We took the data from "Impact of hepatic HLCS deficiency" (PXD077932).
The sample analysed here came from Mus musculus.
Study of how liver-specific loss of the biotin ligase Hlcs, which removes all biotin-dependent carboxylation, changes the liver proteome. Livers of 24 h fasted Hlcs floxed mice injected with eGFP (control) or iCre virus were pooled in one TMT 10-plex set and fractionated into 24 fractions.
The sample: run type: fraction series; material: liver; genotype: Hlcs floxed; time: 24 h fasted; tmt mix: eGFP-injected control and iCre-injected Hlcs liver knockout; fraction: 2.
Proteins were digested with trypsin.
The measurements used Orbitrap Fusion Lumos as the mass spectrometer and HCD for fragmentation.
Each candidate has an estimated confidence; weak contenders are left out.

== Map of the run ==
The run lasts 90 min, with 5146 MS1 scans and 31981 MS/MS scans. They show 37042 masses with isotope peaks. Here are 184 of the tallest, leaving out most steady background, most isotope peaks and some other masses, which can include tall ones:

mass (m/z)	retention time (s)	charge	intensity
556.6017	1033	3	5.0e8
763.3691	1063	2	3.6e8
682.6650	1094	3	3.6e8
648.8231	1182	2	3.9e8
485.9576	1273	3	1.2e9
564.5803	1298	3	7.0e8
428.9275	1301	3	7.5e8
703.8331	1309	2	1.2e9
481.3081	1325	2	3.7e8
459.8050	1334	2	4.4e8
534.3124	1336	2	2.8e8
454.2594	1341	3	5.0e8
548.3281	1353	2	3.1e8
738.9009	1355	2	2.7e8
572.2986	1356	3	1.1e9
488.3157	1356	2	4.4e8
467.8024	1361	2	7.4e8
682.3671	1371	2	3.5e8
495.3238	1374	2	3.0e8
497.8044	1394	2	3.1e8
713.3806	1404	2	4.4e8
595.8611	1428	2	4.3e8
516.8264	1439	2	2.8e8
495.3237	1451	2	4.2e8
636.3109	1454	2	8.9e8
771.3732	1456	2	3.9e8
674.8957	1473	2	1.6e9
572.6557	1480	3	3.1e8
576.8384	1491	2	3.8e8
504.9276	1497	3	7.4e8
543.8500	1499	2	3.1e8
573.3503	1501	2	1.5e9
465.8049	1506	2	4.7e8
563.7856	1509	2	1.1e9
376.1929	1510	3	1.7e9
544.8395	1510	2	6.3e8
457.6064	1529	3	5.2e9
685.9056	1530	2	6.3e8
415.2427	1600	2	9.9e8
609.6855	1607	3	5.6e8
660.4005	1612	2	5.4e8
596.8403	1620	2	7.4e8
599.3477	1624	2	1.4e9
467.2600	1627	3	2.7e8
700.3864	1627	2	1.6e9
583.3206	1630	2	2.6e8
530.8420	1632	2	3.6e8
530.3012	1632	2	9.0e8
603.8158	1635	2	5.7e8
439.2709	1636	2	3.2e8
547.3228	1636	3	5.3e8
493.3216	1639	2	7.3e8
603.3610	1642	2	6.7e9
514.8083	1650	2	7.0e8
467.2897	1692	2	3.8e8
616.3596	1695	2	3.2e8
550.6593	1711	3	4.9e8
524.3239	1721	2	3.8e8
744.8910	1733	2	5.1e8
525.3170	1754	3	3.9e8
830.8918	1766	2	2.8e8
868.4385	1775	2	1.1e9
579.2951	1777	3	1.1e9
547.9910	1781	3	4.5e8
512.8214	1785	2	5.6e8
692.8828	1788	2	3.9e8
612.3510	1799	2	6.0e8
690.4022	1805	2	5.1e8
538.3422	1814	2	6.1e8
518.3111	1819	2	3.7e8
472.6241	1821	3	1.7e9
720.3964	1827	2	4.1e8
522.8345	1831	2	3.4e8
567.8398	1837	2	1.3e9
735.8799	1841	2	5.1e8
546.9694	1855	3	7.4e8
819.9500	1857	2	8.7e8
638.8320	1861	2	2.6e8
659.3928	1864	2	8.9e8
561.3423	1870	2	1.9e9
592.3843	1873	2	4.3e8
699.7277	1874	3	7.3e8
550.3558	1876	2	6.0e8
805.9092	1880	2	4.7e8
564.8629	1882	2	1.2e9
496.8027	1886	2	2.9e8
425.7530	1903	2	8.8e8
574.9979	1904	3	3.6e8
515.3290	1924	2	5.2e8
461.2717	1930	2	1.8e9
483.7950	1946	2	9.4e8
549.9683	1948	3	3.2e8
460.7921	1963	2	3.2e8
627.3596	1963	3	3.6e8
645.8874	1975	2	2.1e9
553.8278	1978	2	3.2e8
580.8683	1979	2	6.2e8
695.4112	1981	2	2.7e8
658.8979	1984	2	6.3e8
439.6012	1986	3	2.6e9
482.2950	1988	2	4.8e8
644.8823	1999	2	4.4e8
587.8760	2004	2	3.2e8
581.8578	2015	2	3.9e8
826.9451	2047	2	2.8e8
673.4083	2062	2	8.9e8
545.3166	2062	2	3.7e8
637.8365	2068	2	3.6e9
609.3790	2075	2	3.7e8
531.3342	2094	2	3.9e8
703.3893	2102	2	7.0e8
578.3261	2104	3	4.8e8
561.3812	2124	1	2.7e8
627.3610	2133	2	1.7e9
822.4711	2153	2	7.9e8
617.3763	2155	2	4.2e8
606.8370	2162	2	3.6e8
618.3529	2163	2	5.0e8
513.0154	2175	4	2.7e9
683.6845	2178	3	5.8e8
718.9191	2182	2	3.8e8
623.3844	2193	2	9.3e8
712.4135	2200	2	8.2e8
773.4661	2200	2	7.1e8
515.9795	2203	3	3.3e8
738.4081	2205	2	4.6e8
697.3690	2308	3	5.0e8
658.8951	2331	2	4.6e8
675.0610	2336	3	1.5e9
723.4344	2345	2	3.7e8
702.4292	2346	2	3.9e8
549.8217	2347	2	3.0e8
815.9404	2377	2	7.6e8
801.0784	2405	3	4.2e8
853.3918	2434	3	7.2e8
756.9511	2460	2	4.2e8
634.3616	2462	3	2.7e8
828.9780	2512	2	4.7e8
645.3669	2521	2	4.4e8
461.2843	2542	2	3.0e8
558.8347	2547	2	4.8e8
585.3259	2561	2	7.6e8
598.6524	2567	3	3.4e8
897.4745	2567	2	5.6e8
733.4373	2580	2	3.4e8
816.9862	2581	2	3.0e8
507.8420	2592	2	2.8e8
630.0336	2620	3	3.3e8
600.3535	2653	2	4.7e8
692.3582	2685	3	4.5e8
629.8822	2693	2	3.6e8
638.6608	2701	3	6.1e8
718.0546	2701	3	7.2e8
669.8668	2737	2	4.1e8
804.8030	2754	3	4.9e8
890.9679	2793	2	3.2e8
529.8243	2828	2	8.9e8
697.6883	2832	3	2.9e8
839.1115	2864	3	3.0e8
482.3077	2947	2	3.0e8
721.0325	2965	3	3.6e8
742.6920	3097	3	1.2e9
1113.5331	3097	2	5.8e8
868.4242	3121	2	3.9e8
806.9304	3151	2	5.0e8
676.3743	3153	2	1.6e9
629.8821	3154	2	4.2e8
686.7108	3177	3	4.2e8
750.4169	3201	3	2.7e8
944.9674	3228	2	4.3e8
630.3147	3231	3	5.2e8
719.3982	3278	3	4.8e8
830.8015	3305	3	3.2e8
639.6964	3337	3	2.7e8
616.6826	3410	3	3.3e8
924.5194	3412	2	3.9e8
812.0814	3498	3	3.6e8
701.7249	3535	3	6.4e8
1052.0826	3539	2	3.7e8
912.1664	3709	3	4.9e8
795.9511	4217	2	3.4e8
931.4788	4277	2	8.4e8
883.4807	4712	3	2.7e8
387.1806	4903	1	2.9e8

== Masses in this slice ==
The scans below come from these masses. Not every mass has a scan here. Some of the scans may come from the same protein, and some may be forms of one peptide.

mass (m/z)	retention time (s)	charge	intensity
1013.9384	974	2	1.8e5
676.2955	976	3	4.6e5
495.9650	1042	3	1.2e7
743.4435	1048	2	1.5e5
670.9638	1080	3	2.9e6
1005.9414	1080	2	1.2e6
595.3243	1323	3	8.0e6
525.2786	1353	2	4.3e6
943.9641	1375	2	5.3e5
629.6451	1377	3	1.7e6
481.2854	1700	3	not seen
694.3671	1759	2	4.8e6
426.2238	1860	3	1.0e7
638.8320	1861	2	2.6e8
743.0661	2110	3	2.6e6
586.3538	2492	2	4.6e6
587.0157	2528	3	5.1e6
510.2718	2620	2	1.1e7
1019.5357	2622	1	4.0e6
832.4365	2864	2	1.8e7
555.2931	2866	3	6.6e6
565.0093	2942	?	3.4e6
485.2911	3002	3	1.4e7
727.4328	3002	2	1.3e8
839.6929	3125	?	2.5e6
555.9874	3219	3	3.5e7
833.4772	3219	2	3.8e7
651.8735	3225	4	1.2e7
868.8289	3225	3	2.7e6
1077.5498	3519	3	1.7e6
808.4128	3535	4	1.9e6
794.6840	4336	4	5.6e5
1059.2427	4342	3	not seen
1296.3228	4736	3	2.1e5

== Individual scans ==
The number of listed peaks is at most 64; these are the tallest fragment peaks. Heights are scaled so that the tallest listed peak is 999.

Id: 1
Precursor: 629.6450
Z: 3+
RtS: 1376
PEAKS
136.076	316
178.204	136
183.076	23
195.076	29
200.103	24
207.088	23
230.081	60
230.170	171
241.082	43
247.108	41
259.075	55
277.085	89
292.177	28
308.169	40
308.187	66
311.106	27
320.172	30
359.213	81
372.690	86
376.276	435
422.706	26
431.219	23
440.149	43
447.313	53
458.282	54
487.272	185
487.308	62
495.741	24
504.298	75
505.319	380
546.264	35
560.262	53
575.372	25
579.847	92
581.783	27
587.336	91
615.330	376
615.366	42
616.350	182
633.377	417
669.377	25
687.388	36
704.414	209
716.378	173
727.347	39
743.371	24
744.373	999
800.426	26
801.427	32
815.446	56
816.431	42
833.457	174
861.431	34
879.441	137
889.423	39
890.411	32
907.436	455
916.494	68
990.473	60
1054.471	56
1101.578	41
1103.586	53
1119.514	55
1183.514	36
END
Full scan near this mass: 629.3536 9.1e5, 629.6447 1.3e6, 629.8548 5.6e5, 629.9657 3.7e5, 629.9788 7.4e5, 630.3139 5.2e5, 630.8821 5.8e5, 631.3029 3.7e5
Interpreted peaks: 376.28 y1, 505.32 y2, 633.38 y3, 704.41 y4, 833.46 y5, 359.21 b1, 487.27 b2, 615.33 b3, 744.37 b4, 907.44 b5, 1054.47 b6, 1183.51 b7, 487.31 y2-H2O, 615.37 y3-H2O, 616.35 y3-NH3, 308.19 y3-H2O++, 687.39 y4-NH3, 815.45 y5-H2O, 816.43 y5-NH3, 916.49 y6-CH4SO, 727.35 b4-NH3, 889.42 b5-H2O, 890.41 b5-NH3, 990.47 b6-CH4SO, 1119.51 b7-CH4SO, 587.34 a3, 716.38 a4, 879.44 a5, 200.10 internal AQ, 259.08 internal M(ox)E-H2O, 277.09 internal M(ox)E, 311.11 internal YM(ox), 440.15 internal EYM(ox), 136.08 immonium Y, 230.17 tag ion
Call: (tmt)-EQQEYM(ox)EAQEK(tmt)
P(correct): 0.99

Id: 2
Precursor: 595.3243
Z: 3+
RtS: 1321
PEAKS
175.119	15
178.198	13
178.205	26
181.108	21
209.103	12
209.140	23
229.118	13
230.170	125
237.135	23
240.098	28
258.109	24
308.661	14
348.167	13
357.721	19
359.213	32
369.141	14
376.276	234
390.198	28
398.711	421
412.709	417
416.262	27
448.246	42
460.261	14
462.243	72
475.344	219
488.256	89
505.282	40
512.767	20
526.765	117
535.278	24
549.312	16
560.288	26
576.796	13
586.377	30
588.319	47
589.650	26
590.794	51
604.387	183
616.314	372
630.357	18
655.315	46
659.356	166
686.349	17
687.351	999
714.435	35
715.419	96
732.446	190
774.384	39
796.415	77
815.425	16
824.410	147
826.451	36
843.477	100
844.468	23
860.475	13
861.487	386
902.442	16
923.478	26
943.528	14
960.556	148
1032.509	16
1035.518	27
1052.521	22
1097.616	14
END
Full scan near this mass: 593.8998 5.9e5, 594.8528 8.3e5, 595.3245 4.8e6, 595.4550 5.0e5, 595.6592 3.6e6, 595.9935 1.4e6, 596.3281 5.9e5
Interpreted peaks: 376.28 y1, 475.34 y2, 604.39 y3, 732.45 y4, 861.49 y5, 960.56 y6, 1097.62 y7, 549.31 y7++, 359.21 b1, 488.26 b2, 616.31 b3, 687.35 b4, 824.41 b5, 412.71 b5++, 923.48 b6, 462.24 b6++, 1052.52 b7, 526.77 b7++, 590.79 b8++, 655.32 b9++, 586.38 y3-H2O, 714.44 y4-H2O, 715.42 y4-NH3, 357.72 y4-H2O++, 843.48 y5-H2O, 844.47 y5-NH3, 943.53 y6-NH3, 460.26 a2, 588.32 a3, 659.36 a4, 796.42 a5, 589.65 p-NH3+++, 181.11 internal AH-CO, 209.10 internal AH, 209.14 internal HV-CO, 229.12 internal VE, 237.14 internal HV, 240.10 internal EQ-H2O, 258.11 internal EQ, 230.17 tag ion
Call: (tmt)-EEQAHVEQEVK(tmt)
P(correct): 0.99

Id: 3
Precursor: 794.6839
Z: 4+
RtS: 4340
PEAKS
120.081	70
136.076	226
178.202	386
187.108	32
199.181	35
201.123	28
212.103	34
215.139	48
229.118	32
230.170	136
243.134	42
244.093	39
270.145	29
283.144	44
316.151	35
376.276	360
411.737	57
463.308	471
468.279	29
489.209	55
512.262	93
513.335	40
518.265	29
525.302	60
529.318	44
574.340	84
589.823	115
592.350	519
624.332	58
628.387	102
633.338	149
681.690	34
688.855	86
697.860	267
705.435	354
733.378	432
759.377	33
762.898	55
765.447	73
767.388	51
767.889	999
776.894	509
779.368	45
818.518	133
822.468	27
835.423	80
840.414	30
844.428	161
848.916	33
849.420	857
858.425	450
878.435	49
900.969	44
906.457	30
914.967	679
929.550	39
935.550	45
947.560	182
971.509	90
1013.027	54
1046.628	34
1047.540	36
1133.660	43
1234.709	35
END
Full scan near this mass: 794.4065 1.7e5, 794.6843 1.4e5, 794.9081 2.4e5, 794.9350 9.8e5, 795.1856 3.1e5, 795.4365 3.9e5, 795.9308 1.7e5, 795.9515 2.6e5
Interpreted peaks: 376.28 y1, 463.31 y2, 592.35 y3, 705.44 y4, 818.52 y5, 947.56 y6, 1046.63 y7, 1133.66 y8, 1234.71 y9, 529.32 b3, 628.39 b4, 765.45 b5, 822.47 b6, 411.74 b6++, 935.55 b7, 468.28 b7++, 525.30 b8++, 589.82 b9++, 633.34 b10++, 697.86 b11++, 733.38 b12++, 776.89 b13++, 858.43 b14++, 914.97 b15++, 971.51 b16++, 574.34 y3-H2O, 929.55 y6-H2O, 624.33 b10-H2O++, 688.86 b11-H2O++, 767.89 b13-H2O++, 849.42 b14-H2O++, 906.46 b15-NH3++, 1013.03 b17-H2O++, 187.11 internal SV, 201.12 internal VE-CO, 215.14 internal IT, 229.12 internal VE, 243.13 internal EL, 244.09 internal NE, 316.15 internal SVE, 136.08 immonium Y, 230.17 tag ion
Call: (tmt)-EAVVHGLNESEASYLITSVELLESK(tmt)
P(correct): 0.99

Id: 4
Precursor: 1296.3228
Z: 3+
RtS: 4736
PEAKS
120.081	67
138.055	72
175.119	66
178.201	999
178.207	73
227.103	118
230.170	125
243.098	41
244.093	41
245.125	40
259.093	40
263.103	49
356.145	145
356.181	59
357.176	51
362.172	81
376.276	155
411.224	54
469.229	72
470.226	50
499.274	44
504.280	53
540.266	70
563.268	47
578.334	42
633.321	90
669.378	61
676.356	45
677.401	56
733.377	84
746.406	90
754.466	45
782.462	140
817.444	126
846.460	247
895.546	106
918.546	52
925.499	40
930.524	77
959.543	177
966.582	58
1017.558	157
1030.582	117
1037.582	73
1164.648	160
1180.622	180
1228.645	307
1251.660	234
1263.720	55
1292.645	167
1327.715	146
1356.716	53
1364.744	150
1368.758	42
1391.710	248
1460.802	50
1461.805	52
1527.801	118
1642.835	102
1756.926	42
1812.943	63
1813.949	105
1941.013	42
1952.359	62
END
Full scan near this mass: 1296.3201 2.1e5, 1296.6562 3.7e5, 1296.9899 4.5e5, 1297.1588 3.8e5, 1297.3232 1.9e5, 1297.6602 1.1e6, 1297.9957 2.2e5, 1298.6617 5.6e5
Interpreted peaks: 175.12 y1, 504.28 y4, 633.32 y5, 746.41 y6, 817.44 y7, 930.52 y8, 1017.56 y9, 1180.62 y10, 1251.66 y11, 1364.74 y12, 1527.80 y13, 1642.84 y14, 1812.94 y16, 1941.01 y18, 563.27 b3, 676.36 b4, 733.38 b5, 846.46 b6, 959.54 b7, 1030.58 b8, 1292.65 b10, 1391.71 b11, 245.13 y2-NH3, 499.27 b3-CH4SO, 669.38 b5-CH4SO, 782.46 b6-CH4SO, 895.55 b7-CH4SO, 966.58 b8-CH4SO, 1228.65 b10-CH4SO, 1327.72 b11-CH4SO, 356.15 internal PEE, 357.18 internal GELG, 469.23 internal PEEL, 230.17 tag ion, 1813.95 y16 iso1
Call: (tmt)-M(ox)GELGLLAM(ox)DVPEELSGAGLDYLAYSIALEEISR
P(correct): 0.99

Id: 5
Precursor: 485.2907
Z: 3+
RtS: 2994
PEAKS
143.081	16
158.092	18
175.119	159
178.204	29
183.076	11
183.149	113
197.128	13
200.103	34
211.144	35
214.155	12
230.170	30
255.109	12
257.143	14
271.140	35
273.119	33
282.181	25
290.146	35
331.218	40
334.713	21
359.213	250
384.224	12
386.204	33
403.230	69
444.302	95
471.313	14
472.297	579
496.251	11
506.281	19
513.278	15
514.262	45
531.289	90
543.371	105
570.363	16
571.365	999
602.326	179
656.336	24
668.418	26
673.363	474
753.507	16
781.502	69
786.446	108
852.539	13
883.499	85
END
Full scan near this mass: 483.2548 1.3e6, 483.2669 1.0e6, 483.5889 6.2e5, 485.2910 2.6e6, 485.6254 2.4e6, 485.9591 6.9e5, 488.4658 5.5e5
Interpreted peaks: 175.12 y1, 290.15 y2, 403.23 y3, 531.29 y4, 602.33 y5, 673.36 y6, 786.45 y7, 883.50 y8, 359.21 b1, 472.30 b2, 571.37 b3, 668.42 b4, 781.50 b5, 852.54 b6, 158.09 y1-NH3, 273.12 y2-NH3, 386.20 y3-NH3, 513.28 y4-H2O, 514.26 y4-NH3, 257.14 y4-H2O++, 656.34 y6-NH3, 331.22 a1, 444.30 a2, 543.37 a3, 753.51 a5, 143.08 internal AA, 183.15 internal PI-CO, 197.13 internal VP, 200.10 internal AQ, 211.14 internal PI, 271.14 internal AAQ, 282.18 internal PIA, 384.22 internal IAAQ, 230.17 tag ion
Call: (tmt)-ELVPIAAQLDR
P(correct): 0.99

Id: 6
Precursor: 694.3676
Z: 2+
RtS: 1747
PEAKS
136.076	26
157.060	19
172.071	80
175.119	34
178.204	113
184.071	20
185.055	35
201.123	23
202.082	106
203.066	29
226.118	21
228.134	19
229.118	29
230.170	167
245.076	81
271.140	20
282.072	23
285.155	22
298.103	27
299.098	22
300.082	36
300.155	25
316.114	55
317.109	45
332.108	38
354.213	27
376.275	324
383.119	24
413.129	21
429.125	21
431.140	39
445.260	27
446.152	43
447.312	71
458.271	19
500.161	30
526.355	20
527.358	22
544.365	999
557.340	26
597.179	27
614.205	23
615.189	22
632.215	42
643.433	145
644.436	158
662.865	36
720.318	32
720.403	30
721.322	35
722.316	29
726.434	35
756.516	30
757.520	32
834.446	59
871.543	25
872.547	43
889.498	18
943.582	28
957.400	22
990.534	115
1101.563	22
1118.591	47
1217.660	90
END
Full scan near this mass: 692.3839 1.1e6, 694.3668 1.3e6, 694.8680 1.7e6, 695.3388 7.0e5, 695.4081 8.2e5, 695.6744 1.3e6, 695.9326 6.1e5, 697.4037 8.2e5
Interpreted peaks: 376.28 y1, 447.31 y2, 544.37 y3, 643.43 y4, 756.52 y5, 871.54 y6, 202.08 b2, 317.11 b3, 446.15 b4, 632.22 b6, 526.36 y3-H2O, 184.07 b2-H2O, 185.06 b2-NH3, 299.10 b3-H2O, 300.08 b3-NH3, 429.13 b4-NH3, 500.16 b5-NH3, 614.21 b6-H2O, 615.19 b6-NH3, 201.12 internal DL-CO, 203.07 internal SD, 229.12 internal DL, 245.08 internal DE, 298.10 internal DEA-H2O, 300.16 internal ADL, 316.11 internal DEA, 332.11 internal SDE, 431.14 internal DEAD, 230.17 tag ion
Call: NSDEADLVPAK(tmt)
P(correct): 0.99

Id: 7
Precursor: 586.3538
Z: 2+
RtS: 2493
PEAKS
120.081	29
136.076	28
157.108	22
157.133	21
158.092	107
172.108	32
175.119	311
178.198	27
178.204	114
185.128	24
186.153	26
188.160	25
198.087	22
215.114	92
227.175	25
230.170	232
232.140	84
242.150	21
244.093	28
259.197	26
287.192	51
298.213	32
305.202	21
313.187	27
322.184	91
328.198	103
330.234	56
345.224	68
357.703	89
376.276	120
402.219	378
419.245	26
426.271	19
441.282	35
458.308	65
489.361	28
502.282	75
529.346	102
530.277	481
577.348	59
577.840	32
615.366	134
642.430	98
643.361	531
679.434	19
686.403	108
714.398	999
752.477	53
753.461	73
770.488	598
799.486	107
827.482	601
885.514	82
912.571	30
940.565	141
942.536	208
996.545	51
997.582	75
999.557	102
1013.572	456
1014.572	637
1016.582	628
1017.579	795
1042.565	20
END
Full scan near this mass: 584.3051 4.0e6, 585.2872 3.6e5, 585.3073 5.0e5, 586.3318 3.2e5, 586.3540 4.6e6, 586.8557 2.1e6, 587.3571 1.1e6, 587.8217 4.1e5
Interpreted peaks: 175.12 y1, 232.14 y2, 345.22 y3, 458.31 y4, 529.35 y5, 642.43 y6, 770.49 y7, 885.51 y8, 287.19 b1, 402.22 b2, 530.28 b3, 643.36 b4, 714.40 b5, 827.48 b6, 940.57 b7, 997.58 b8, 157.11 y1-H2O, 158.09 y1-NH3, 215.11 y2-NH3, 328.20 y3-NH3, 441.28 y4-NH3, 753.46 y7-NH3, 259.20 a1, 502.28 a3, 615.37 a4, 686.40 a5, 799.49 a6, 912.57 a7, 577.35 p-H2O++, 577.84 p-NH3++, 157.13 internal LA-CO, 185.13 internal LA, 227.18 internal LL, 242.15 internal QL, 244.09 internal DQ, 298.21 internal LAL, 313.19 internal QLA, 426.27 internal QLAL, 230.17 tag ion
Call: (tmt)-GDQLALLGR
P(correct): 0.99

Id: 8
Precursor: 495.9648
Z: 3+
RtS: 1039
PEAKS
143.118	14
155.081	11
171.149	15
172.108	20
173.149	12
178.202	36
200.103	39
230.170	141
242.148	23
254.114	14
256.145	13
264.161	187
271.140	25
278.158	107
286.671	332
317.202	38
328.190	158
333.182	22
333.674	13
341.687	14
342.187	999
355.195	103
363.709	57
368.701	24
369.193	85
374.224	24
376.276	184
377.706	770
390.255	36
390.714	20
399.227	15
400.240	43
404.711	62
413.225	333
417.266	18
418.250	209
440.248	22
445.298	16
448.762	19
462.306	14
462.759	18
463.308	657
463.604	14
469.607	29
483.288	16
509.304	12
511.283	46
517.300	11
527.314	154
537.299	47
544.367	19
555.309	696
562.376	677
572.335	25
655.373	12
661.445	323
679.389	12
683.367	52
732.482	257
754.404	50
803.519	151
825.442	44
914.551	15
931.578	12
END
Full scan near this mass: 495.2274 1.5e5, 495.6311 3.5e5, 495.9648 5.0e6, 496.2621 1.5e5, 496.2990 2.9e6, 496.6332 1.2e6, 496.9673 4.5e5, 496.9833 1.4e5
Interpreted peaks: 376.28 y1, 463.31 y2, 562.38 y3, 661.45 y4, 732.48 y5, 803.52 y6, 931.58 y7, 317.20 b1, 418.25 b2, 555.31 b3, 278.16 b3++, 683.37 b4, 342.19 b4++, 754.40 b5, 377.71 b5++, 825.44 b6, 413.23 b6++, 462.76 b7++, 445.30 y2-H2O, 544.37 y3-H2O, 914.55 y7-NH3, 400.24 b2-H2O, 537.30 b3-H2O, 333.18 b4-H2O++, 333.67 b4-NH3++, 368.70 b5-H2O++, 369.19 b5-NH3++, 404.71 b6-NH3++, 390.26 a2, 527.31 a3, 655.37 a4, 172.11 internal QA-CO, 200.10 internal QA, 242.15 internal AAV, 271.14 internal QAA, 230.17 tag ion
Call: (tmt)-STHQAAVVSK(tmt)
P(correct): 0.99

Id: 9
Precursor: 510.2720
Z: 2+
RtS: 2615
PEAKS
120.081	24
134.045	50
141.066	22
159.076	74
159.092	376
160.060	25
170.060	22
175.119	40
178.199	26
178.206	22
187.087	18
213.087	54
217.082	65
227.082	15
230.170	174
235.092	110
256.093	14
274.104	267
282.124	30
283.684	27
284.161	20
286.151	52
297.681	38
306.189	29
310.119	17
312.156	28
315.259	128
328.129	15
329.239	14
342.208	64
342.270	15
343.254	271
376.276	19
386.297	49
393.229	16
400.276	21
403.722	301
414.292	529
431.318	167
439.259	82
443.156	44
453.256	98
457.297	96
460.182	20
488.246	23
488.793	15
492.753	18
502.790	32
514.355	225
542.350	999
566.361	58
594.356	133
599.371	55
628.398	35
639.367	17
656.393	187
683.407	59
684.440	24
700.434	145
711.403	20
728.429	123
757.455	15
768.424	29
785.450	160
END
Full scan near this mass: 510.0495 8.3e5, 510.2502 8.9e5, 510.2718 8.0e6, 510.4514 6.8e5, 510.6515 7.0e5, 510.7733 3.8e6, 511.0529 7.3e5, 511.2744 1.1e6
Interpreted peaks: 134.05 y1, 235.09 y2, 343.25 b1, 414.29 b2, 542.35 b3, 728.43 b4, 785.45 b5, 217.08 y2-H2O, 274.10 y3-H2O, 460.18 y4-H2O, 711.40 b4-NH3, 768.42 b5-NH3, 315.26 a1, 386.30 a2, 514.36 a3, 700.43 a4, 757.46 a5, 141.07 internal GT-H2O, 159.08 internal GT, 159.09 immonium W, 230.17 tag ion
Call: (tmt)-IAQWGTD
P(correct): 0.99

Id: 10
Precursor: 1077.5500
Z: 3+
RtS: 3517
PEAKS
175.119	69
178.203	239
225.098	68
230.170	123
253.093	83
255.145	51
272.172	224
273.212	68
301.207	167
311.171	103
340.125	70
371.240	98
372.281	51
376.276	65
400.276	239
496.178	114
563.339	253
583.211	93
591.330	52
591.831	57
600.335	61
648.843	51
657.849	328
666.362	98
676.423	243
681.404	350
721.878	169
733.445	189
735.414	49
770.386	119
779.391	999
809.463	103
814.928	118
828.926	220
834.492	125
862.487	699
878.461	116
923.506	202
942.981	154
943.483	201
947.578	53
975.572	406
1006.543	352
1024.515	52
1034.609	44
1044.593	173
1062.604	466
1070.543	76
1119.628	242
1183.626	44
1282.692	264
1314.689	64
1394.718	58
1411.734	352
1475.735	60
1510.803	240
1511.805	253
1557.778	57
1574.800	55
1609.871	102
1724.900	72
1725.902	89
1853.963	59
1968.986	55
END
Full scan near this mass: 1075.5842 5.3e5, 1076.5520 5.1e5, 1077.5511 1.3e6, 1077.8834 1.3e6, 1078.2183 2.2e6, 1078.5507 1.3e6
Interpreted peaks: 175.12 y1, 272.17 y2, 371.24 y3, 681.40 y6, 809.46 y7, 923.51 y8, 1070.54 y9, 1183.63 y10, 1475.74 y12, 1574.80 y13, 301.21 b1, 400.28 b2, 563.34 b3, 676.42 b4, 733.45 b5, 862.49 b6, 975.57 b7, 1062.60 b8, 600.34 b9++, 1314.69 b10, 657.85 b10++, 721.88 b11++, 1557.78 b12, 779.39 b12++, 828.93 b13++, 878.46 b14++, 942.98 b15++, 1024.52 b16++, 255.15 y2-NH3, 1006.54 y9-CH4SO, 1119.63 y10-CH4SO, 1282.69 y11-CH4SO, 1411.73 y12-CH4SO, 1510.80 y13-CH4SO, 1609.87 y14-CH4SO, 1724.90 y15-CH4SO, 1044.59 b8-H2O, 591.33 b9-H2O++, 648.84 b10-H2O++, 770.39 b12-H2O++, 273.21 a1, 372.28 a2, 834.49 a6, 947.58 a7, 1034.61 a8, 225.10 internal SH, 253.09 internal HD, 311.17 internal PNV, 340.13 internal SHD, 496.18 internal HDQD, 230.17 tag ion, 591.83 b9-H2O++ iso1, 943.48 b15++ iso1, 1511.81 y13-CH4SO iso1, 1725.90 y15-CH4SO iso1
Call: (tmt)-AVYLGELSHDQDVVEYIM(ox)NQPNVVPR
P(correct): 0.99

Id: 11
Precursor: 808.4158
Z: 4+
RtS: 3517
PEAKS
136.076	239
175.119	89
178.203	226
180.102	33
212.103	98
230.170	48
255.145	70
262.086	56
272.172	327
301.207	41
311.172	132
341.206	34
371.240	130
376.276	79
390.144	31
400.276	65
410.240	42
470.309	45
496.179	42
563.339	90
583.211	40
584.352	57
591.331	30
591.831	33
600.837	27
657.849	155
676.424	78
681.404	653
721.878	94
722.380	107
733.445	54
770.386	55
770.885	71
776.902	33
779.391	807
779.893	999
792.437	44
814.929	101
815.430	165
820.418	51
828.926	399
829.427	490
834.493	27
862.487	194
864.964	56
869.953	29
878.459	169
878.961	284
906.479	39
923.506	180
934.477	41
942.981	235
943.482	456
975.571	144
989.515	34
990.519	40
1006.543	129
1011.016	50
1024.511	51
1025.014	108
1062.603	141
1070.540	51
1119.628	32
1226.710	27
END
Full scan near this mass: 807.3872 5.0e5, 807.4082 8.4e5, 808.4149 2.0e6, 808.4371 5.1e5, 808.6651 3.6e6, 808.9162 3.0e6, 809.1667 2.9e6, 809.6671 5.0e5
Same neutral mass as scan 10, in a different charge state and at about the same time. Recurring here: that scan's b15++, b16++, y1, y2, y3, y6, y8 and y9.
Interpreted peaks: 175.12 y1, 272.17 y2, 371.24 y3, 470.31 y4, 584.35 y5, 681.40 y6, 341.21 y6++, 923.51 y8, 1070.54 y9, 301.21 b1, 400.28 b2, 563.34 b3, 676.42 b4, 733.45 b5, 862.49 b6, 975.57 b7, 1062.60 b8, 657.85 b10++, 721.88 b11++, 779.39 b12++, 828.93 b13++, 878.46 b14++, 942.98 b15++, 1024.51 b16++, 255.15 y2-NH3, 792.44 y7-NH3, 906.48 y8-NH3, 1006.54 y9-CH4SO, 1119.63 y10-CH4SO, 591.33 b9-H2O++, 770.39 b12-H2O++, 770.89 b12-NH3++, 820.42 b13-NH3++, 869.95 b14-NH3++, 834.49 a6, 212.10 internal PN, 262.09 internal M(ox)N, 311.17 internal PNV, 390.14 internal M(ox)NQ, 410.24 internal PNVV, 496.18 internal HDQD, 136.08 immonium Y, 230.17 tag ion, 591.83 b9-H2O++ iso1, 722.38 b11++ iso1, 779.89 b12++ iso1, 829.43 b13++ iso1, 878.96 b14++ iso1, 943.48 b15++ iso1, 1025.01 b16++ iso1
Call: (tmt)-AVYLGELSHDQDVVEYIM(ox)NQPNVVPR
P(correct): 0.99

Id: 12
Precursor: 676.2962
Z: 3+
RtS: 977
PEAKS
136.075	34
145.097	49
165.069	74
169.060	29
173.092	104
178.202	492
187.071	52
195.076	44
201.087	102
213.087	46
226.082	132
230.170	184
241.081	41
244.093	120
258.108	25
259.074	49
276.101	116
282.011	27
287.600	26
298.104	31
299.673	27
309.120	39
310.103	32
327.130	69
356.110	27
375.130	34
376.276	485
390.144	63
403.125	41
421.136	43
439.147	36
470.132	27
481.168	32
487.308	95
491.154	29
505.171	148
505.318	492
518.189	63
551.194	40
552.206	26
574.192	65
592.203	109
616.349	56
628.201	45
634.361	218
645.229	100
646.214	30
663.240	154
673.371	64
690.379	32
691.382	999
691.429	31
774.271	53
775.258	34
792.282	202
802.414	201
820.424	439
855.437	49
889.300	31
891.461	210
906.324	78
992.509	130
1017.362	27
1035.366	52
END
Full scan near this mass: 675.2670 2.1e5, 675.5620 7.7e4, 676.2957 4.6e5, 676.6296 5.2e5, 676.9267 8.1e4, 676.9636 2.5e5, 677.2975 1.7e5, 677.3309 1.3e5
Interpreted peaks: 376.28 y1, 505.32 y2, 634.36 y3, 691.38 y4, 820.42 y5, 891.46 y6, 992.51 y7, 276.10 b2, 390.14 b3, 505.17 b4, 592.20 b5, 663.24 b6, 792.28 b7, 906.32 b8, 1035.37 b9, 487.31 y2-H2O, 616.35 y3-H2O, 673.37 y4-H2O, 802.41 y5-H2O, 259.07 b2-NH3, 574.19 b5-H2O, 645.23 b6-H2O, 646.21 b6-NH3, 774.27 b7-H2O, 775.26 b7-NH3, 889.30 b8-NH3, 1017.36 b9-H2O, 145.10 internal TA-CO, 169.06 internal EG-H2O, 173.09 internal TA, 187.07 internal EG, 201.09 internal AE, 226.08 internal EN-H2O, 244.09 internal EN, 258.11 internal AEG, 230.17 tag ion
Call: M(ox)QNDSAENETAEGEEK(tmt)
P(correct): 0.99

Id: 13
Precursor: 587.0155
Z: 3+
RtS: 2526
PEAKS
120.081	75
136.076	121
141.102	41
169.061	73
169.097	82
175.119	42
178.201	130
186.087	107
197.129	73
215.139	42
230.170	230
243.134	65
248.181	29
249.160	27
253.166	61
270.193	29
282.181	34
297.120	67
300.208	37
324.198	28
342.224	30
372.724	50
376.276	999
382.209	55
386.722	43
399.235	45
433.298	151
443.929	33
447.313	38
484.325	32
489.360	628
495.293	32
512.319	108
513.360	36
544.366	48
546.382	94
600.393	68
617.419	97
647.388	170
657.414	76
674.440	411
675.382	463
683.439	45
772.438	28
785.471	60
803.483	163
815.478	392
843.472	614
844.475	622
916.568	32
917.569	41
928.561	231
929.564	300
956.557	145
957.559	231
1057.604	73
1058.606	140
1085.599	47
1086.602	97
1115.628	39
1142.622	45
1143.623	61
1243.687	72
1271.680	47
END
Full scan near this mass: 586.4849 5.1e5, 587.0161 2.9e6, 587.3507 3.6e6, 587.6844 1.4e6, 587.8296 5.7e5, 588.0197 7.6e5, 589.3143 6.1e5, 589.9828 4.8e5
Interpreted peaks: 376.28 y1, 489.36 y2, 617.42 y3, 674.44 y4, 803.48 y5, 916.57 y6, 270.19 b2, 399.24 b3, 512.32 b4, 675.38 b5, 772.44 b6, 386.72 b6++, 843.47 b7, 956.56 b8, 1085.60 b9, 1142.62 b10, 600.39 y3-NH3, 657.41 y4-NH3, 785.47 y5-H2O, 253.17 b2-NH3, 382.21 b3-NH3, 495.29 b4-NH3, 484.33 a4, 647.39 a5, 815.48 a7, 928.56 a8, 1057.60 a9, 141.10 internal PA-CO, 169.10 internal PA, 186.09 internal GQ, 215.14 internal EL-CO, 243.13 internal EL, 282.18 internal PAL, 136.08 immonium Y, 230.17 tag ion, 844.48 b7 iso1, 1143.62 b10 iso1
Call: LRELYPALEGQLK(tmt)
P(correct): 0.99

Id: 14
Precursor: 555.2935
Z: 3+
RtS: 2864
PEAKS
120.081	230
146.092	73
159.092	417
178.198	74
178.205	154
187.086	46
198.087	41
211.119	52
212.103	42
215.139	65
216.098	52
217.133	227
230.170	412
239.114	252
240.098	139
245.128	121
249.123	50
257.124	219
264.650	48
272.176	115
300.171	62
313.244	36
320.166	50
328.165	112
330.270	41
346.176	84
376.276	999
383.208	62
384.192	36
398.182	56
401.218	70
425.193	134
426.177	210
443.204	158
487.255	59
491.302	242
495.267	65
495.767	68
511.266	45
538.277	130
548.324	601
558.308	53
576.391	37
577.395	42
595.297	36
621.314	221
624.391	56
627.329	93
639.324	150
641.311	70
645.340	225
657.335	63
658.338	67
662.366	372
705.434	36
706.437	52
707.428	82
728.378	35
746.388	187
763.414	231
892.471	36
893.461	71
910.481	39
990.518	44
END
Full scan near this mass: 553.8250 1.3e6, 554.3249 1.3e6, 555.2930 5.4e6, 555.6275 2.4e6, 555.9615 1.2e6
Interpreted peaks: 376.28 y1, 491.30 y2, 548.32 y3, 662.37 y4, 763.41 y5, 910.48 y6, 257.12 b2, 443.20 b3, 657.34 b5, 645.34 y4-NH3, 746.39 y5-NH3, 892.47 y6-H2O, 893.46 y6-NH3, 495.27 y7-H2O++, 239.11 b2-H2O, 240.10 b2-NH3, 425.19 b3-H2O, 426.18 b3-NH3, 538.28 b4-H2O, 639.32 b5-H2O, 198.09 internal TN-H2O, 215.14 internal IT, 216.10 internal TN, 217.13 internal PF-CO, 245.13 internal PF, 249.12 internal FT, 272.18 internal WI-CO, 300.17 internal WI, 328.17 internal TPF-H2O, 346.18 internal TPF, 383.21 internal WIT-H2O, 401.22 internal WIT, 120.08 immonium F, 159.09 immonium W, 230.17 tag ion, 495.77 y7-H2O++ iso1
Call: QQWITPFTNGDK(tmt)
P(correct): 0.99

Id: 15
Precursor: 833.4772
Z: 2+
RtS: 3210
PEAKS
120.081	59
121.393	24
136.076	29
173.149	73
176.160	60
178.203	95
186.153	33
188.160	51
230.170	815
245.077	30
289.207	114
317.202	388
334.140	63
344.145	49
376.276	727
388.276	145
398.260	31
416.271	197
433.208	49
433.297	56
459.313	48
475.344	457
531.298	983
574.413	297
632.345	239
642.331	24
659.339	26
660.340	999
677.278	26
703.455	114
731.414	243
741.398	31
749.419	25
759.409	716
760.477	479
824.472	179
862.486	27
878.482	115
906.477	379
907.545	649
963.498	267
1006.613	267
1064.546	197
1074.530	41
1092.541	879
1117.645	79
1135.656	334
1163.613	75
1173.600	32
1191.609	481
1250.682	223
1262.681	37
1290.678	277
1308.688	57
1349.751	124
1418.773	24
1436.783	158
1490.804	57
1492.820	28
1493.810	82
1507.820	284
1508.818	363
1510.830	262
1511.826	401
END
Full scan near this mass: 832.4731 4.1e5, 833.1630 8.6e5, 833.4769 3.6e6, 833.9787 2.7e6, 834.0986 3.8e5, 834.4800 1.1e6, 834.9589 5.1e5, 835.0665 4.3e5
Interpreted peaks: 376.28 y1, 475.34 y2, 574.41 y3, 703.46 y4, 760.48 y5, 907.55 y6, 1006.61 y7, 1135.66 y8, 1250.68 y9, 1349.75 y10, 317.20 b1, 416.27 b2, 531.30 b3, 660.34 b4, 759.41 b5, 906.48 b6, 963.50 b7, 1092.54 b8, 1191.61 b9, 1290.68 b10, 1117.65 y8-H2O, 398.26 b2-H2O, 642.33 b4-H2O, 741.40 b5-H2O, 1074.53 b8-H2O, 1173.60 b9-H2O, 289.21 a1, 388.28 a2, 632.35 a4, 731.41 a5, 878.48 a6, 1064.55 a8, 1163.61 a9, 1262.68 a10, 824.47 p-H2O++, 245.08 internal DE, 334.14 internal FGE, 344.15 internal VDE, 433.21 internal EVFG, 120.08 immonium F, 230.17 tag ion
Call: (tmt)-SVDEVFGEVVK(tmt)
P(correct): 0.99

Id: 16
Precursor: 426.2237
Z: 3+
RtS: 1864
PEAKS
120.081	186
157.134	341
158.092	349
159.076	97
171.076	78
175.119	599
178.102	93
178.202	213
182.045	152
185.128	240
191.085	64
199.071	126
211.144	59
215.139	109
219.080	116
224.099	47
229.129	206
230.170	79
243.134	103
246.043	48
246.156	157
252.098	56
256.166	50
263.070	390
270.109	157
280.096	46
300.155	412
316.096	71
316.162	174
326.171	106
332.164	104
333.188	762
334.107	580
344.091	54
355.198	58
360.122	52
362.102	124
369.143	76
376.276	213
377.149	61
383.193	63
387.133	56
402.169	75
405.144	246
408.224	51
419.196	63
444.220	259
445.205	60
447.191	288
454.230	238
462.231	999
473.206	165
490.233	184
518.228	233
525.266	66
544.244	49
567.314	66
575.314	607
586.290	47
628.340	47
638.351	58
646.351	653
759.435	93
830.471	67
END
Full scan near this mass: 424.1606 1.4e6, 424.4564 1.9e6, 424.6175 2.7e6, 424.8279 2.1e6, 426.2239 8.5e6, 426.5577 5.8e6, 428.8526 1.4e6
Interpreted peaks: 175.12 y1, 246.16 y2, 333.19 y3, 462.23 y4, 575.31 y5, 646.35 y6, 759.44 y7, 830.47 y8, 185.13 b2, 300.16 b3, 447.19 b4, 518.23 b5, 158.09 y1-NH3, 229.13 y2-NH3, 316.16 y3-NH3, 444.22 y4-H2O, 445.21 y4-NH3, 628.34 y6-H2O, 383.19 b4-CH4SO, 454.23 b5-CH4SO, 567.31 b6-CH4SO, 638.35 b7-CH4SO, 157.13 a2, 419.20 a4, 490.23 a5, 159.08 internal SA, 191.09 internal M(ox)A-CO, 215.14 internal LE-CO, 219.08 internal M(ox)A, 243.13 internal LE, 256.17 internal ALA, 263.07 internal DM(ox), 332.16 internal M(ox)AL, 334.11 internal ADM(ox), 405.14 internal ADM(ox)A
Call: LADM(ox)ALALESAR
P(correct): 0.99

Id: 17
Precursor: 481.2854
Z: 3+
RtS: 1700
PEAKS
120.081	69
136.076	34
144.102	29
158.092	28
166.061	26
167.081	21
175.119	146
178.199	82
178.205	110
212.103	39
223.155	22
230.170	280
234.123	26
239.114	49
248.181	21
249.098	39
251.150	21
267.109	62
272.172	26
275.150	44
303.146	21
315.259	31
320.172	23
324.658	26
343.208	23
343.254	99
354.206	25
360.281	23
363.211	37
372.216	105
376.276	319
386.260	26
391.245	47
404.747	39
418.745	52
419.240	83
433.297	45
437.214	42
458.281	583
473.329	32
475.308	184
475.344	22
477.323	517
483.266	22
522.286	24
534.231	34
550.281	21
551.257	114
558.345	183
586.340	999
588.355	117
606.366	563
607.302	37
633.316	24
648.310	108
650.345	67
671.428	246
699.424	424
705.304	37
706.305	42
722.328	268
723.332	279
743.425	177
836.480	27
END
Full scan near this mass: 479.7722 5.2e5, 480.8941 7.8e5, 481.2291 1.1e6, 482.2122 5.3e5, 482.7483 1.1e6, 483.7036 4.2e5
Interpreted peaks: 376.28 y1, 477.32 y2, 606.37 y3, 743.43 y4, 372.22 y4++, 343.25 b1, 458.28 b2, 586.34 b3, 699.42 b4, 836.48 b5, 418.75 b5++, 483.27 b6++, 588.36 y3-H2O, 363.21 y4-H2O++, 315.26 a1, 558.35 a3, 671.43 a4, 223.16 internal IH-CO, 239.11 internal HE-CO, 249.10 internal HE-H2O, 251.15 internal IH, 267.11 internal HE, 230.17 tag ion
Call: (tmt)-LDQIHETK(tmt)
P(correct): 0.99

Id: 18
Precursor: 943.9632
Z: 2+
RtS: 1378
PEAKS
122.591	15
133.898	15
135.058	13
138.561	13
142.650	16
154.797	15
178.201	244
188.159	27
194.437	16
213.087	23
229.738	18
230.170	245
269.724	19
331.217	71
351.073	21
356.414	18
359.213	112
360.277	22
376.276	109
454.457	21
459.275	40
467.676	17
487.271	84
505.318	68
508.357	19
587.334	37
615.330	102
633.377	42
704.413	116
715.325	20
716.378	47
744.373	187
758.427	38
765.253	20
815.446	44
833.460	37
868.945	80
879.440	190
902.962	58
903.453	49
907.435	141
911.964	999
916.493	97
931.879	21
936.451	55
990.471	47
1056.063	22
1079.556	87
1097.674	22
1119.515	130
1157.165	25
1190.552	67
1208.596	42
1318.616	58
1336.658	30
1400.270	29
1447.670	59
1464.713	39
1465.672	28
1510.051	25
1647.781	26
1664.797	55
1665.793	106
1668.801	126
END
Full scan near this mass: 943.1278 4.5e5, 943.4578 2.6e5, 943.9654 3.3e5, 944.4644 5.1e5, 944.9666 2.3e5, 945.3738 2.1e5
The same neutral mass as scan 1, at another charge and at about the same time. Recurring here: that scan's b3, b4, b5, y1, y2, y3, y4 and y5.
Interpreted peaks: 376.28 y1, 505.32 y2, 633.38 y3, 704.41 y4, 833.46 y5, 359.21 b1, 487.27 b2, 615.33 b3, 744.37 b4, 907.44 b5, 815.45 y5-H2O, 916.49 y6-CH4SO, 1079.56 y7-CH4SO, 1208.60 y8-CH4SO, 1336.66 y9-CH4SO, 1464.71 y10-CH4SO, 990.47 b6-CH4SO, 1119.52 b7-CH4SO, 1190.55 b8-CH4SO, 1318.62 b9-CH4SO, 331.22 a1, 459.28 a2, 587.33 a3, 716.38 a4, 879.44 a5, 911.96 p-CH4SO++, 230.17 tag ion
Call: (tmt)-EQQEYM(ox)EAQEK(tmt)
P(correct): 0.99

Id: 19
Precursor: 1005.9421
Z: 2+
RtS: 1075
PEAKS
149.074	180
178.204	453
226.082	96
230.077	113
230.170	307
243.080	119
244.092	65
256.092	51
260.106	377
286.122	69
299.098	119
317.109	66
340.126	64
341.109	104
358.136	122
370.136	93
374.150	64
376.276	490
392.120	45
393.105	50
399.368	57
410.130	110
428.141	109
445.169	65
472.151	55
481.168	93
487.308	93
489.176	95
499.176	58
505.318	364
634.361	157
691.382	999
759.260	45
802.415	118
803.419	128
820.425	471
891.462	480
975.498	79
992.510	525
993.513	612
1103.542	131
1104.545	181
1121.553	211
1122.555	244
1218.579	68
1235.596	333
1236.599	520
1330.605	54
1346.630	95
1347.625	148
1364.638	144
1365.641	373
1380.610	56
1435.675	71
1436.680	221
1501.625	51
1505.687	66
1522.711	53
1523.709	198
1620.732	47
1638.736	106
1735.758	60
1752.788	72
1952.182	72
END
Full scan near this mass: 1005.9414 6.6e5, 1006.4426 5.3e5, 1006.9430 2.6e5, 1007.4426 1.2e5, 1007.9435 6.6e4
Compared with scan 12, this peptide measures about 16.00 Da lighter. Recurring here: scan 12's y1, y2, y3, y4, y5, y6 and y7. Moved by the same mass: scan 12's b2 to 260.11, b3 to 374.15, b4 to 489.18.
Interpreted peaks: 376.28 y1, 505.32 y2, 634.36 y3, 691.38 y4, 820.43 y5, 891.46 y6, 992.51 y7, 1121.55 y8, 1235.60 y9, 1364.64 y10, 1435.68 y11, 1522.71 y12, 260.11 b2, 374.15 b3, 489.18 b4, 487.31 y2-H2O, 802.42 y5-H2O, 1103.54 y8-H2O, 1218.58 y9-NH3, 1346.63 y10-H2O, 1505.69 y12-NH3, 243.08 b2-NH3, 472.15 b4-NH3, 759.26 b7-NH3, 226.08 internal EN-H2O, 230.08 internal ND, 244.09 internal EN, 299.10 internal NDS-H2O, 317.11 internal NDS, 358.14 internal QND, 445.17 internal QNDS, 230.17 tag ion, 993.51 y7 iso1, 1122.56 y8 iso1, 1347.63 y10-H2O iso1
Call: MQNDSAENETAEGEEK(tmt)
P(correct): 0.99

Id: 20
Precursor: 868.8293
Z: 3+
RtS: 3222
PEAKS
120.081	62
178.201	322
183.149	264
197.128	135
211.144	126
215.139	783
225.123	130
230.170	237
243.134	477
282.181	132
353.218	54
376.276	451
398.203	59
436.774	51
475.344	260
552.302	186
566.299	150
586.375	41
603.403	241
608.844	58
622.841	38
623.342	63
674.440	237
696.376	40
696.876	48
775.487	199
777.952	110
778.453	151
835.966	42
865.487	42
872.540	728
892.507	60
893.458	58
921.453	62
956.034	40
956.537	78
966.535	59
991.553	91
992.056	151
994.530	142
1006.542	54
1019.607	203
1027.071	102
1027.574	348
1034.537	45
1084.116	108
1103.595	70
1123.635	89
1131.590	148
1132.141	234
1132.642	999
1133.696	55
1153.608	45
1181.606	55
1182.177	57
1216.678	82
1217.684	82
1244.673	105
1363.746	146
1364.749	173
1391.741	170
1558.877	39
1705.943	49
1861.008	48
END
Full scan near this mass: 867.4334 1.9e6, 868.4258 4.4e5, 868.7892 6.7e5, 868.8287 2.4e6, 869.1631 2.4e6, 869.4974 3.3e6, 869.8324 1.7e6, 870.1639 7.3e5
Interpreted peaks: 376.28 y1, 475.34 y2, 603.40 y3, 674.44 y4, 775.49 y5, 872.54 y6, 436.77 y6++, 1019.61 y7, 777.95 y11++, 956.03 y14++, 991.55 y15++, 1027.07 y16++, 1132.14 y18++, 243.13 b2, 586.38 y3-NH3, 1123.64 y18-NH3++, 225.12 b2-H2O, 215.14 a2, 183.15 internal PI-CO, 197.13 internal VP, 211.14 internal PI, 282.18 internal PIA, 353.22 internal PIAA, 398.20 internal PTAQ, 120.08 immonium F, 230.17 tag ion, 778.45 y11++ iso1, 956.54 y14++ iso1, 992.06 y15++ iso1
Call: ELVPIAAQLDREHLFPTAQVK(tmt)
P(correct): 0.99

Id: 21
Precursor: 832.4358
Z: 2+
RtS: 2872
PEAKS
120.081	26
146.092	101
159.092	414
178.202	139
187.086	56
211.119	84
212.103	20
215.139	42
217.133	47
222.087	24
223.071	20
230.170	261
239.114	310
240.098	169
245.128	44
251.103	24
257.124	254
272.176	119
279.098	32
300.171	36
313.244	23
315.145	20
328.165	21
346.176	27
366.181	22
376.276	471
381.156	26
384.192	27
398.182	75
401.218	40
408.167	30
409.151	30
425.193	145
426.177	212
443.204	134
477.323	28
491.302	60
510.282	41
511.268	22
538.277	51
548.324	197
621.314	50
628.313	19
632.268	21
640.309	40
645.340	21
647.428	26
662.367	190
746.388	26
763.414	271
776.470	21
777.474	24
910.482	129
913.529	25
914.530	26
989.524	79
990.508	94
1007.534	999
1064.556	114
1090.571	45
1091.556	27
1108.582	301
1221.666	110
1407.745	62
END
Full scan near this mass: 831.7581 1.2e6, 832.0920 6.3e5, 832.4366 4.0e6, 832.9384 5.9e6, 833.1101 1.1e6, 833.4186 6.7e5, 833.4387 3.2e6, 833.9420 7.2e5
Same neutral mass as scan 14, in a different charge state and at about the same time. Recurring here: scan 14's b2, b3, y1, y2, y3, y4, y5 and y6.
Interpreted peaks: 376.28 y1, 491.30 y2, 548.32 y3, 662.37 y4, 763.41 y5, 910.48 y6, 1007.53 y7, 1108.58 y8, 1221.67 y9, 1407.75 y10, 257.12 b2, 443.20 b3, 645.34 y4-NH3, 746.39 y5-NH3, 989.52 y7-H2O, 990.51 y7-NH3, 1090.57 y8-H2O, 1091.56 y8-NH3, 239.11 b2-H2O, 240.10 b2-NH3, 425.19 b3-H2O, 426.18 b3-NH3, 538.28 b4-H2O, 640.31 b5-NH3, 215.14 internal IT, 217.13 internal PF-CO, 245.13 internal PF, 272.18 internal WI-CO, 300.17 internal WI, 315.15 internal QW, 328.17 internal TPF-H2O, 346.18 internal TPF, 401.22 internal WIT, 632.27 internal PFTNGD, 120.08 immonium F, 159.09 immonium W, 230.17 tag ion
Call: QQWITPFTNGDK(tmt)
P(correct): 0.99

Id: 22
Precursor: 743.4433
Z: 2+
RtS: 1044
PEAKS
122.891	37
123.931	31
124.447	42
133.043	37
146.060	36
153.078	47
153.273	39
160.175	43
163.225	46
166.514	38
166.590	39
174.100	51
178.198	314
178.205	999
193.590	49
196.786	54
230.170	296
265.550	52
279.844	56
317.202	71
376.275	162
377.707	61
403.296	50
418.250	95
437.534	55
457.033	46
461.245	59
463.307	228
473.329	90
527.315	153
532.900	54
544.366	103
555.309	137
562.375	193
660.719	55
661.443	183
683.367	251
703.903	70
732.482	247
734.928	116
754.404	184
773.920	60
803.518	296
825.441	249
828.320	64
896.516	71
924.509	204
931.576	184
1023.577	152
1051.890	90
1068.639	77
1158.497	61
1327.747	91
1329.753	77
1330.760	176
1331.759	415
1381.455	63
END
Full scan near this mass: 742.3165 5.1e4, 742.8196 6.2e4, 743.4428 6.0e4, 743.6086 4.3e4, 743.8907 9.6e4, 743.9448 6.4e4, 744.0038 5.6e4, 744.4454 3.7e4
The same neutral mass as scan 8, in a different charge state and at about the same time. Shared peaks include scan 8's b6, y1, y2, y3, y4, y5, y6 and y7.
Interpreted peaks: 376.28 y1, 463.31 y2, 562.38 y3, 661.44 y4, 732.48 y5, 803.52 y6, 931.58 y7, 1068.64 y8, 317.20 b1, 418.25 b2, 555.31 b3, 683.37 b4, 754.40 b5, 377.71 b5++, 825.44 b6, 924.51 b7, 1023.58 b8, 544.37 y3-H2O, 527.32 a3, 896.52 a7, 734.93 p-NH3++, 230.17 tag ion
Call: (tmt)-STHQAAVVSK(tmt)
P(correct): 0.99

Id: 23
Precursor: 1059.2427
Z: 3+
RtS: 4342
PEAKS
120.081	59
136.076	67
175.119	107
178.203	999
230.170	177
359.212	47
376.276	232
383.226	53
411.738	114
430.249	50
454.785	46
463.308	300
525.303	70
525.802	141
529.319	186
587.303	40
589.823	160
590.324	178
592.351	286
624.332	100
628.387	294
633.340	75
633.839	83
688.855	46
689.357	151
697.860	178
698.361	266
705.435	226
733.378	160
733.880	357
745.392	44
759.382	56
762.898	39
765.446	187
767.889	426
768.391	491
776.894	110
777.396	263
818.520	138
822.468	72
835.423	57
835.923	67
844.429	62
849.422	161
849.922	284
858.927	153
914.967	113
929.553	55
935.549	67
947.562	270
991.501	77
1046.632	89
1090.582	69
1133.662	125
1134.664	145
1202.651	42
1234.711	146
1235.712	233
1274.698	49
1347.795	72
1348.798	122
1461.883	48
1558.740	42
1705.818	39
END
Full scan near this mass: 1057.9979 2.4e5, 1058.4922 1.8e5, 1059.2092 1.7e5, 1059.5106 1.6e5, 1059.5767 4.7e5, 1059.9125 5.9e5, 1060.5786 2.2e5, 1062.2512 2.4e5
The same neutral mass as scan 3, in a different charge state and at about the same time. The peaks in common include that scan's y2, y3, y4, y5, y6, y7, y8 and y9.
Interpreted peaks: 376.28 y1, 463.31 y2, 592.35 y3, 705.44 y4, 818.52 y5, 947.56 y6, 1046.63 y7, 1133.66 y8, 1234.71 y9, 1347.80 y10, 359.21 b1, 430.25 b2, 529.32 b3, 628.39 b4, 765.45 b5, 383.23 b5++, 822.47 b6, 411.74 b6++, 935.55 b7, 525.30 b8++, 589.82 b9++, 633.34 b10++, 697.86 b11++, 733.38 b12++, 776.89 b13++, 914.97 b15++, 929.55 y6-H2O, 624.33 b10-H2O++, 688.86 b11-H2O++, 767.89 b13-H2O++, 849.42 b14-H2O++, 136.08 immonium Y, 230.17 tag ion, 590.32 b9++ iso1, 633.84 b10++ iso1, 698.36 b11++ iso1, 768.39 b13-H2O++ iso1, 849.92 b14-H2O++ iso1, 1134.66 y8 iso1
Call: (tmt)-EAVVHGLNESEASYLITSVELLESK(tmt)
P(correct): 0.99

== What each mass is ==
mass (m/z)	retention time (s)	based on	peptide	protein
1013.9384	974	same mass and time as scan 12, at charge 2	M(ox)QNDSAENETAEGEEK(tmt)	Cald1
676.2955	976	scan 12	M(ox)QNDSAENETAEGEEK(tmt)	Cald1
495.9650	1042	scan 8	(tmt)-STHQAAVVSK(tmt)	Cald1
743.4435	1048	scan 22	(tmt)-STHQAAVVSK(tmt)	Cald1
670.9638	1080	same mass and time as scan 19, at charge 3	MQNDSAENETAEGEEK(tmt)	Cald1
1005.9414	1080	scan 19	MQNDSAENETAEGEEK(tmt)	Cald1
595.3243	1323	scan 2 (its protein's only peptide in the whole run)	(tmt)-EEQAHVEQEVK(tmt)	Msr1 (rests on one peptide)
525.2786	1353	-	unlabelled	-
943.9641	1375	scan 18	(tmt)-EQQEYM(ox)EAQEK(tmt)	Gbp6
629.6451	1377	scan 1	(tmt)-EQQEYM(ox)EAQEK(tmt)	Gbp6
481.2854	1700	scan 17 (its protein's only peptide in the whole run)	(tmt)-LDQIHETK(tmt)	Rabl3 (rests on one peptide)
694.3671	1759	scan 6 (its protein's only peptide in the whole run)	NSDEADLVPAK(tmt)	Cbx1 (rests on one peptide)
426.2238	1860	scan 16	LADM(ox)ALALESAR	Acads
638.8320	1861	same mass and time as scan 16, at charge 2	LADM(ox)ALALESAR	Acads
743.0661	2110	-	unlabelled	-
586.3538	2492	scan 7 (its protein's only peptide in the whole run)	(tmt)-GDQLALLGR	Ctsz (rests on one peptide)
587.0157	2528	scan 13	LRELYPALEGQLK(tmt)	Uggt1
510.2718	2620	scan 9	(tmt)-IAQWGTD	Gstm3
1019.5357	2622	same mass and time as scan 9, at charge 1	(tmt)-IAQWGTD	Gstm3
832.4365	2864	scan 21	QQWITPFTNGDK(tmt)	Acads
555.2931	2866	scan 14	QQWITPFTNGDK(tmt)	Acads
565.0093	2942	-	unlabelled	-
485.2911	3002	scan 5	(tmt)-ELVPIAAQLDR	Acads
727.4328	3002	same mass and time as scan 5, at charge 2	(tmt)-ELVPIAAQLDR	Acads
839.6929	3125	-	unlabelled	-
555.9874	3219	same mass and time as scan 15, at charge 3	(tmt)-SVDEVFGEVVK(tmt)	Cmpk1
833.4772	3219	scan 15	(tmt)-SVDEVFGEVVK(tmt)	Cmpk1
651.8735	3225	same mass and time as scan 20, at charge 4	ELVPIAAQLDREHLFPTAQVK(tmt)	Acads
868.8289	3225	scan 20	ELVPIAAQLDREHLFPTAQVK(tmt)	Acads
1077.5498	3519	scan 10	(tmt)-AVYLGELSHDQDVVEYIM(ox)NQPNVVPR	Uggt1
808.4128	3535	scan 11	(tmt)-AVYLGELSHDQDVVEYIM(ox)NQPNVVPR	Uggt1
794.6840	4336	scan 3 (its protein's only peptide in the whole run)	(tmt)-EAVVHGLNESEASYLITSVELLESK(tmt)	Acsl4 (rests on one peptide)
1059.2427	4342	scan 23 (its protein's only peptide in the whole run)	(tmt)-EAVVHGLNESEASYLITSVELLESK(tmt)	Acsl4 (rests on one peptide)
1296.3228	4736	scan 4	(tmt)-M(ox)GELGLLAM(ox)DVPEELSGAGLDYLAYSIALEEISR	Acads

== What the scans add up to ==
- Scans 4, 5, 14, 16, 20 and 21: 5 peptides of Short-chain specific acyl-CoA dehydrogenase, mitochondrial (Acads, Q07417). These scans cover residues 52-72, 74-107, 137-148 and 314-325 of its 412 residues.
- Scans 8, 12, 19 and 22: 2 peptides of Caldesmon 1 (Cald1, E9QA15). These scans cover residues 137-152 and 640-649 of its 768 residues.
- Scans 10, 11 and 13: 2 peptides of UDP-glucose:glycoprotein glucosyltransferase 1 (Uggt1, Q6P5E4). These scans cover residues 290-302 and 669-694 of its 1551 residues.